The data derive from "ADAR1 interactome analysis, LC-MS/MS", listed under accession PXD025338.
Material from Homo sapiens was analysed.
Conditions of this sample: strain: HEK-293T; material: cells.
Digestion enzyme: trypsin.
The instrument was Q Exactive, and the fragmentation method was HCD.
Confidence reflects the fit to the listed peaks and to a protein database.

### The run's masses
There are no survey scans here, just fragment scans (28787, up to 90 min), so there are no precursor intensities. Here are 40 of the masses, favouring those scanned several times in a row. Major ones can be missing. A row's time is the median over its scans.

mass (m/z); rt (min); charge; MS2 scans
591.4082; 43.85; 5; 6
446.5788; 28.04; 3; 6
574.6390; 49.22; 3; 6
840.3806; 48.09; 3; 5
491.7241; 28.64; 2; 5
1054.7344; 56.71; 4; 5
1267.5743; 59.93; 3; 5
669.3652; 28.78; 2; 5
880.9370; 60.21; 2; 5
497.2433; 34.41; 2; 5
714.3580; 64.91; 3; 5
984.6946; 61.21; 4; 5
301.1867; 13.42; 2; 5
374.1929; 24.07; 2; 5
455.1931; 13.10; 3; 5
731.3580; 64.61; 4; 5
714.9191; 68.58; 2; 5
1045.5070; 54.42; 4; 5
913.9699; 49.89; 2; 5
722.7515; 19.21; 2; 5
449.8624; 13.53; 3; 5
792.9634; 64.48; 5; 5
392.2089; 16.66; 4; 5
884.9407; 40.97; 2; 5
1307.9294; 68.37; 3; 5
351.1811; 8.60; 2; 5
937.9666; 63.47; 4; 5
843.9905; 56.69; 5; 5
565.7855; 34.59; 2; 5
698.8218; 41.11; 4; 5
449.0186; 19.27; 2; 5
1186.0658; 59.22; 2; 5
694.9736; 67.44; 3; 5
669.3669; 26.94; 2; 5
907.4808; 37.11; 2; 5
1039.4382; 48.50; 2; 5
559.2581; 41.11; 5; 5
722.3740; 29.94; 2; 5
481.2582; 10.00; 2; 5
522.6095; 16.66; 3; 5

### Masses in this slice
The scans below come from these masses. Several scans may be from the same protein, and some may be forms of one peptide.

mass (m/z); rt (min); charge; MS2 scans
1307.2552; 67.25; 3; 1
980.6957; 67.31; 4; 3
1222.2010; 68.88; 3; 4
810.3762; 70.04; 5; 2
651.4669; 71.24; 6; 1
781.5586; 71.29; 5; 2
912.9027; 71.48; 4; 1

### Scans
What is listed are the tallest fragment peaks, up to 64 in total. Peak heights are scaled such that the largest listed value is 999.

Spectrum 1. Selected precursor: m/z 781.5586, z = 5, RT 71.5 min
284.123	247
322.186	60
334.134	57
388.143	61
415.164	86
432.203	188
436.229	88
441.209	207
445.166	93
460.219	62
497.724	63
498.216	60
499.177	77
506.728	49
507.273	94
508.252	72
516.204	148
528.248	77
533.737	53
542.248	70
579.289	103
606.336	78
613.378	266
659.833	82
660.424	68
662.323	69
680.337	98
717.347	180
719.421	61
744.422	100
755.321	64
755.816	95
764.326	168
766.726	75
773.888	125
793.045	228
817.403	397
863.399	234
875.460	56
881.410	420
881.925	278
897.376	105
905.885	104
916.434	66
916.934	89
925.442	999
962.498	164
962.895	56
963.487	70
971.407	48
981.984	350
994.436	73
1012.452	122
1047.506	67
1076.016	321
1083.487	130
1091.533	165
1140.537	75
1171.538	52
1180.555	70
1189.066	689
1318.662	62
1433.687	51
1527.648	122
Best match: ALHGEATNSMASDNQPEGMISESLDNLESMMPNKVR (0.99)
Peaks accounted for:
y5: 613.378
y6: 744.422
y7: 875.460
y8: 962.498
y9: 1091.533
y11: 1318.662
y11^2: 659.833
y12: 1433.687
y12^2: 717.347
y13^2: 773.888
y14^2: 817.403
y15^2: 881.925
y16^2: 925.442
y17^2: 981.984
y18^2: 1047.506
y19^2: 1076.016
y20^2: 1140.537
y21^2: 1189.066
y21^3: 793.045
b3: 322.186
b5: 508.252
b6: 579.289
b7: 680.337
b9: 881.410
b9^2: 441.209
b10: 1012.452
b10^2: 506.728
b11: 1083.487
b11^2: 542.248
b15: 1527.648
b15^2: 764.326
b18^2: 905.885
b19^2: 971.407
y16-18^2: 916.434
y16-17^2: 916.934
y21-17^2: 1180.555
b7-18: 662.323
b9-18: 863.399
b9-18^2: 432.203
b10-18: 994.436
b10-18^2: 497.724
b10-17^2: 498.216
b11-17^2: 533.737
b15-18^2: 755.321
b15-17^2: 755.816
b18-17^2: 897.376
b19-17^2: 962.895
int PEG: 284.123
int PEGM: 415.164
int SDNQ: 445.166
int PEGMI: 528.248

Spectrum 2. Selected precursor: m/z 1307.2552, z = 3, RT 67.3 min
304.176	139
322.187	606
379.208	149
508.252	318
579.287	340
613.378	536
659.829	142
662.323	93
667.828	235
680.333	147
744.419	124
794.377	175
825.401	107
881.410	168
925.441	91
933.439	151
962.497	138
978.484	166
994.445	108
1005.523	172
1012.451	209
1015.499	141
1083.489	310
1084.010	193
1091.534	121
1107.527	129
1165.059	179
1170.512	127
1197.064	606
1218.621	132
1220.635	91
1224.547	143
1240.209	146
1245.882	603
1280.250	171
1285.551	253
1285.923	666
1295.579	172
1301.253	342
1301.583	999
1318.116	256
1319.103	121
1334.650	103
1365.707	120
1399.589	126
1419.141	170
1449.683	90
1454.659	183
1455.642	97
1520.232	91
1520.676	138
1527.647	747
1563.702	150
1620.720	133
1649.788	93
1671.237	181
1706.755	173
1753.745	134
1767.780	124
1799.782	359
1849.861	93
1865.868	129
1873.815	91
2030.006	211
Compared with scan 1, the neutral mass is about 15.99 Da heavier. Shared peaks include that scan's b6, b7, b9, b10, b11, b15, y5 and y6. Shifted by that mass, divided by the ion's charge: that scan's y8 to 978.484, y9 to 1107.527, y11 to 1334.650, y11^2 to 667.828, y12 to 1449.683.
Best match: ALHGEATNSMASDNQPEGMISESLDNLESM[+15.9949]MPNKVR (0.90); else ALHGEATNSMASDNQPEGMISESLDNLESMM[+15.9949]PNKVR (0.05)
Fragments explained for the leading candidate:
y5: 613.378
y6: 744.419
y8: 978.484
y9: 1107.527
y11: 1334.650
y11^2: 667.828
y12: 1449.683
y14: 1649.788
y14^2: 825.401
y16: 1865.868
y16^2: 933.439
y19^2: 1084.010
y21^2: 1197.064
y23^2: 1318.116
y25^2: 1419.141
y26^2: 1454.659
y28^2: 1563.702
y29^2: 1620.720
y30^2: 1671.237
y31^2: 1706.755
y33^2: 1799.782
y34^3: 1245.882
b3: 322.187
b4: 379.208
b5: 508.252
b6: 579.287
b7: 680.333
b8: 794.377
b9: 881.410
b10: 1012.451
b11: 1083.489
b12: 1170.512
b13: 1285.551
b14: 1399.589
b15: 1527.647
b17: 1753.745
y21-64^2: 1165.059
y33-64^2: 1767.780
b3-18: 304.176
b7-18: 662.323
b10-18: 994.445
precursor-64^3: 1285.923
precursor-18^3: 1301.253
precursor-17^3: 1301.583

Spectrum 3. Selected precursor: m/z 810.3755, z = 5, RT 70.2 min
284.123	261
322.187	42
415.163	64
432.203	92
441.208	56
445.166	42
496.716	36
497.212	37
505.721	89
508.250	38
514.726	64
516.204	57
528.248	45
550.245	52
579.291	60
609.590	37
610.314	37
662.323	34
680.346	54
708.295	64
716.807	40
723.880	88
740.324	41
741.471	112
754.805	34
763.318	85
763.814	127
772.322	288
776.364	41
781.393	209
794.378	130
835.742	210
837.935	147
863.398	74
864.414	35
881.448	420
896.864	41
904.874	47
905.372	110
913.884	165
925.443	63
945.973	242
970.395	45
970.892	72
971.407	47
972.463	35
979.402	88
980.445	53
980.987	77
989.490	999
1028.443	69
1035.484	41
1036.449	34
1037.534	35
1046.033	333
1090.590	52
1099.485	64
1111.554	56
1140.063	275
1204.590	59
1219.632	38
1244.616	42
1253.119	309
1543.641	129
Against scan 2, this peptide measures about 128.10 Da heavier. The peaks in common include scan 2's b3, b5, b6 and b8. Moved by the same mass: that scan's y5 to 741.471 (y6 here).
Best match: ALHGEATNSM[+15.9949]ASDNQPEGMISESLDNLESMMPNKVRK (0.99)
Peaks accounted for:
y6: 741.471
y9: 1090.590
y10: 1219.632
y10^2: 610.314
y12^2: 723.880
y13^2: 781.393
y14^2: 837.935
y15^2: 881.448
y16^2: 945.973
y17^2: 989.490
y18^2: 1046.033
y19^2: 1111.554
y20^2: 1140.063
y21^2: 1204.590
y22^2: 1253.119
y22^3: 835.742
b3: 322.187
b5: 508.250
b6: 579.291
b8: 794.378
b9^2: 441.208
b10: 1028.443
b10^2: 514.726
b11: 1099.485
b11^2: 550.245
b14^2: 708.295
b15: 1543.641
b15^2: 772.322
b18^2: 913.884
b19^2: 979.402
b7-18: 662.323
b8-18: 776.364
b9-18: 863.398
b9-18^2: 432.203
b10-18^2: 505.721
b11-64: 1035.484
b15-18^2: 763.318
b15-17^2: 763.814
b18-18^2: 904.874
b18-17^2: 905.372
b19-18^2: 970.395
b19-17^2: 970.892
int PEG: 284.123
int PEGM: 415.163
int SDNQ: 445.166
int PEGMI: 528.248

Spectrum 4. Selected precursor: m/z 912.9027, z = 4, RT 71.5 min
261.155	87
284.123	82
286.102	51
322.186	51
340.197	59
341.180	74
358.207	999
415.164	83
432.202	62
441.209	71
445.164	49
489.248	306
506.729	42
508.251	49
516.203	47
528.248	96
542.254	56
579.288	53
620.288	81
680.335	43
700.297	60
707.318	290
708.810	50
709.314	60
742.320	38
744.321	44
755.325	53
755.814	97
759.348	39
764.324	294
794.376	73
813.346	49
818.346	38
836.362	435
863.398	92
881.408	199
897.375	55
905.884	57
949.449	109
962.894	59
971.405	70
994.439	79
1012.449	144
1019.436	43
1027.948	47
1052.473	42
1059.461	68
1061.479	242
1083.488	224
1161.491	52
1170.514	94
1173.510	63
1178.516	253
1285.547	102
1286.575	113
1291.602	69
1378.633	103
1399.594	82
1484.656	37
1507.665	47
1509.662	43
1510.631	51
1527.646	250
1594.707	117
Against scan 1, this peptide measures about 255.17 Da lighter. Recurring here: that scan's b9^2, b10, b10^2, b11, b15, b15^2, b18^2 and b19^2. Moved by the same mass: scan 1's y5 to 358.207 (y3 here), y6 to 489.248 (y4 here), y7 to 620.288 (y5 here), y8 to 707.318 (y6 here), y9 to 836.362 (y7 here).
Best match: ALHGEATNSMASDNQPEGMISESLDNLESMMPNK (0.99)
Peaks accounted for:
y2: 261.155
y3: 358.207
y4: 489.248
y5: 620.288
y6: 707.318
y7: 836.362
y8: 949.449
y10: 1178.516
y11: 1291.602
y12: 1378.633
y13: 1507.665
y14: 1594.707
y19^2: 1061.479
b3: 322.186
b5: 508.251
b6: 579.288
b7: 680.335
b8: 794.376
b9: 881.408
b9^2: 441.209
b10: 1012.449
b10^2: 506.729
b11: 1083.488
b12: 1170.514
b13: 1285.547
b14: 1399.594
b14^2: 700.297
b15: 1527.646
b15^2: 764.324
b18^2: 905.884
b19^2: 971.405
b20^2: 1027.948
y3-18: 340.197
y3-17: 341.180
y7-18: 818.346
y10-17: 1161.491
y19-18^2: 1052.473
b9-18: 863.398
b9-18^2: 432.202
b10-18: 994.439
b15-17: 1510.631
b15-18^2: 755.325
b15-17^2: 755.814
b18-17^2: 897.375
b19-17^2: 962.894
b20-17^2: 1019.436
int PEG: 284.123
int PEGM: 415.164
int SDNQ: 445.164
int PEGMI: 528.248

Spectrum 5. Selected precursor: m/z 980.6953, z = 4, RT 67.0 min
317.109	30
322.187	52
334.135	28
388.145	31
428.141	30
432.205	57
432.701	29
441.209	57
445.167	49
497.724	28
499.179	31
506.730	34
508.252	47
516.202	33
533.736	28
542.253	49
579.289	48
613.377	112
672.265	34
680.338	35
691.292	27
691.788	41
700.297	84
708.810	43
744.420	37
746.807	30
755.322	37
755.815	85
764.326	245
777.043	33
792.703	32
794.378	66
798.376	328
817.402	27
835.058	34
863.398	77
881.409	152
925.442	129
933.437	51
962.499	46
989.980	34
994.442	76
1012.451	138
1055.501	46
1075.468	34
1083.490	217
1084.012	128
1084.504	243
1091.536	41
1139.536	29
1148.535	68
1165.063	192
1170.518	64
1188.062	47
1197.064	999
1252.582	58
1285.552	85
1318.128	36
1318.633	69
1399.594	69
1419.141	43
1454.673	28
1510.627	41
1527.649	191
The same neutral mass as scan 2, in a different charge state and at about the same time. A modification may sit on another residue here, which would move the fragments between the two sites. Shared peaks include that scan's b14, b15, y5, y6, y19^2, y21^2, y25^2 and y26^2.
Best match: ALHGEATNSMASDNQPEGM[+15.9949]ISESLDNLESMMPNKVR (0.98)
Peaks accounted for:
y5: 613.377
y6: 744.420
y8: 962.499
y9: 1091.536
y14^2: 817.402
y16^2: 925.442
y18^2: 1055.501
y19^2: 1084.012
y20^2: 1148.535
y21^2: 1197.064
y21^3: 798.376
y25^2: 1419.141
y26^2: 1454.673
b3: 322.187
b5: 508.252
b6: 579.289
b7: 680.338
b8: 794.378
b9: 881.409
b9^2: 441.209
b10: 1012.451
b10^2: 506.730
b11: 1083.490
b11^2: 542.253
b12: 1170.518
b13: 1285.552
b14: 1399.594
b14^2: 700.297
b15: 1527.649
b15^2: 764.326
y20-18^2: 1139.536
y21-64^2: 1165.063
y21-18^2: 1188.062
y22-17^2: 1252.582
b9-18: 863.398
b9-18^2: 432.205
b9-17^2: 432.701
b10-18: 994.442
b10-18^2: 497.724
b11-17^2: 533.736
b14-18^2: 691.292
b14-17^2: 691.788
b15-17: 1510.627
b15-18^2: 755.322
b15-17^2: 755.815
int SDN: 317.109
int ASDN: 388.145
int SDNQ: 445.167
y19^2+i: 1084.504

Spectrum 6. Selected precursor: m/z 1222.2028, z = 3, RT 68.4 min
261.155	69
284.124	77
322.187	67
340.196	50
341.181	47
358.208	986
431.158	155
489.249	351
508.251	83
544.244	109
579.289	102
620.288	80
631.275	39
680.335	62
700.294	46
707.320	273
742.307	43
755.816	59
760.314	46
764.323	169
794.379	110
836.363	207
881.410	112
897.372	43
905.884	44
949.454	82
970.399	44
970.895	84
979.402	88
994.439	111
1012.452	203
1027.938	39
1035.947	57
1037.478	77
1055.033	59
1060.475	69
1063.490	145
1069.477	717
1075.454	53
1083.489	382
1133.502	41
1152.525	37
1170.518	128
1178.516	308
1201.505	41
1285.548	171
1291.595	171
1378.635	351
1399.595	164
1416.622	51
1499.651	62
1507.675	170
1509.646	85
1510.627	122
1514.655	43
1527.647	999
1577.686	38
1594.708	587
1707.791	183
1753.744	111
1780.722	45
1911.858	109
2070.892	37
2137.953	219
Against scan 4, this peptide measures about 16.00 Da heavier. The peaks in common include scan 4's y6, y7, y8, y10, y11, y12, y13 and y14. Moved by the same mass, divided by the ion's charge: that scan's b19^2 to 979.402, b20^2 to 1035.947, y19^2 to 1069.477.
Best match: ALHGEATNSMASDNQPEGM[+15.9949]ISESLDNLESMMPNK (0.99)
Peaks accounted for:
y2: 261.155
y3: 358.208
y4: 489.249
y5: 620.288
y6: 707.320
y7: 836.363
y8: 949.454
y9: 1063.490
y10: 1178.516
y11: 1291.595
y12: 1378.635
y13: 1507.675
y14: 1594.708
y15: 1707.791
y17: 1911.858
y19: 2137.953
y19^2: 1069.477
y20^2: 1133.502
b3: 322.187
b5: 508.251
b6: 579.289
b7: 680.335
b8: 794.379
b9: 881.410
b10: 1012.452
b11: 1083.489
b12: 1170.518
b13: 1285.548
b14: 1399.595
b14^2: 700.294
b15: 1527.647
b15^2: 764.323
b17: 1753.744
b18^2: 905.884
b19^2: 979.402
b20: 2070.892
b20^2: 1035.947
y3-18: 340.196
y3-17: 341.181
y14-17: 1577.686
y19-64^2: 1037.478
y19-18^2: 1060.475
b10-18: 994.439
b15-18: 1509.646
b15-17: 1510.627
b15-17^2: 755.816
b18-17^2: 897.372
b19-18^2: 970.399
b19-17^2: 970.895
b29-17^2: 1514.655
a15: 1499.651
int PEG: 284.124
int PEGM[+15.9949]: 431.158
int PEGM[+15.9949]I: 544.244
int PEGM[+15.9949]IS: 631.275

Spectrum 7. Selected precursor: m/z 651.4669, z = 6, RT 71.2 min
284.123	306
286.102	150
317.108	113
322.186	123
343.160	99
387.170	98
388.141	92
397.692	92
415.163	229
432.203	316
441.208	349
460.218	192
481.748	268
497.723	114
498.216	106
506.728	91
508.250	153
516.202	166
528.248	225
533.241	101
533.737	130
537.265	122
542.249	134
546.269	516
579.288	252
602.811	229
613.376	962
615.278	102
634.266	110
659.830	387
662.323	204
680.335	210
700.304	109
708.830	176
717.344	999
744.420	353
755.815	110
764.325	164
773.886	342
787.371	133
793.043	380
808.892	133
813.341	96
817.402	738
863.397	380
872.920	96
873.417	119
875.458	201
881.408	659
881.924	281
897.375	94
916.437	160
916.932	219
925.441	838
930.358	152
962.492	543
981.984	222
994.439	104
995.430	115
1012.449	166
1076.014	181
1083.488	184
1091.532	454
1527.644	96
Same neutral mass as scan 1, at another charge and at about the same time. Shared peaks include that scan's y12^2, y13^2, y14^2, y15^2, y16^2, y17^2, y19^2 and y21^3.
Best match: ALHGEATNSMASDNQPEGMISESLDNLESMMPNKVR (0.99)
Peaks accounted for:
y5: 613.376
y6: 744.420
y7: 875.458
y8: 962.492
y8^2: 481.748
y9: 1091.532
y9^2: 546.269
y10^2: 602.811
y11^2: 659.830
y12^2: 717.344
y13^2: 773.886
y14^2: 817.402
y15^2: 881.924
y16^2: 925.441
y17^2: 981.984
y19^2: 1076.014
y21^3: 793.043
b3: 322.186
b5: 508.250
b6: 579.288
b7: 680.335
b8^2: 397.692
b9: 881.408
b9^2: 441.208
b10: 1012.449
b10^2: 506.728
b11: 1083.488
b11^2: 542.249
b14^2: 700.304
b15: 1527.644
b15^2: 764.325
y9-18^2: 537.265
y12-17^2: 708.830
y14-17^2: 808.892
y15-18^2: 872.920
y15-17^2: 873.417
y16-18^2: 916.437
y16-17^2: 916.932
b7-18: 662.323
b9-18: 863.397
b9-18^2: 432.203
b10-18: 994.439
b10-17: 995.430
b10-18^2: 497.723
b10-17^2: 498.216
b11-18^2: 533.241
b11-17^2: 533.737
b13-18^2: 634.266
b15-17^2: 755.815
b18-17^2: 897.375
int PEG: 284.123
int SDN: 317.108
int LDN: 343.160
int PEGM: 415.163
int PEGMI: 528.248
int PEGMIS: 615.278

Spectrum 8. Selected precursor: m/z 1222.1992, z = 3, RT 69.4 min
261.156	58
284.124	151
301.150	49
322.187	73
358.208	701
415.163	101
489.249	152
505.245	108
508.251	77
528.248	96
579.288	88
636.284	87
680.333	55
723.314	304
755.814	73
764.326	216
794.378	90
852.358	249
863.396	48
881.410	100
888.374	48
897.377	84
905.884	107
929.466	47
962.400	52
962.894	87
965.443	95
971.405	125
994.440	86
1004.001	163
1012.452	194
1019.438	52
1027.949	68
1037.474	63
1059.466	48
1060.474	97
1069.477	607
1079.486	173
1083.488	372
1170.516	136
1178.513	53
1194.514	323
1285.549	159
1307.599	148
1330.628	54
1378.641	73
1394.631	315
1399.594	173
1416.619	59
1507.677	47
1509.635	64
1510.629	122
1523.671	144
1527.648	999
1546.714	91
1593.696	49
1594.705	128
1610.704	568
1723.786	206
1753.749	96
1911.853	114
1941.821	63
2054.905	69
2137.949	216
Same precursor as scan 6. A modification may sit on another residue here, which would move the fragments between the two sites. Shared peaks include that scan's b17, b18^2, y2, y3, y4, y17, y19 and y19^2.
Best match: ALHGEATNSMASDNQPEGMISESLDNLESM[+15.9949]MPNK (0.70); else ALHGEATNSMASDNQPEGMISESLDNLESMM[+15.9949]PNK (0.30)
Fragments explained for the leading candidate:
y2: 261.156
y3: 358.208
y4: 489.249
y5: 636.284
y6: 723.314
y7: 852.358
y8: 965.443
y9: 1079.486
y10: 1194.514
y11: 1307.599
y12: 1394.631
y13: 1523.671
y14: 1610.704
y15: 1723.786
y17: 1911.853
y19: 2137.949
y19^2: 1069.477
b3: 322.187
b5: 508.251
b6: 579.288
b7: 680.333
b8: 794.378
b9: 881.410
b10: 1012.452
b11: 1083.488
b12: 1170.516
b13: 1285.549
b14: 1399.594
b15: 1527.648
b15^2: 764.326
b17: 1753.749
b18^2: 905.884
b19: 1941.821
b19^2: 971.405
b20: 2054.905
b20^2: 1027.949
y12-64: 1330.628
y14-64: 1546.714
y19-64^2: 1037.474
y19-18^2: 1060.474
b9-18: 863.396
b10-18: 994.440
b15-18: 1509.635
b15-17: 1510.629
b15-17^2: 755.814
b18-17^2: 897.377
b19-18^2: 962.400
b19-17^2: 962.894
b20-17^2: 1019.438
int PEG: 284.124
int PEGM: 415.163
int PEGMI: 528.248

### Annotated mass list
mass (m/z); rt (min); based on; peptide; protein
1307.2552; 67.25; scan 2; ALHGEATNSMASDNQPEGMISESLDNLESM[+15.9949]MPNKVR (site uncertain); ADAR
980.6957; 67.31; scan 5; ALHGEATNSMASDNQPEGM[+15.9949]ISESLDNLESMMPNKVR; ADAR
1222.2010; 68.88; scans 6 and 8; ALHGEATNSMASDNQPEGM[+15.9949]ISESLDNLESMMPNK; ADAR
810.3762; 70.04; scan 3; ALHGEATNSM[+15.9949]ASDNQPEGMISESLDNLESMMPNKVRK; ADAR
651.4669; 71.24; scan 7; ALHGEATNSMASDNQPEGMISESLDNLESMMPNKVR; ADAR
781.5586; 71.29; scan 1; ALHGEATNSMASDNQPEGMISESLDNLESMMPNKVR; ADAR
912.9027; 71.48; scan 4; ALHGEATNSMASDNQPEGMISESLDNLESMMPNK; ADAR

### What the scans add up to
- Scans 1, 2, 3, 4, 5, 6, 7 and 8: 3 peptides of Double-stranded RNA-specific adenosine deaminase (ADAR, P55265). These scans cover residues 679-715 of its 1226 residues.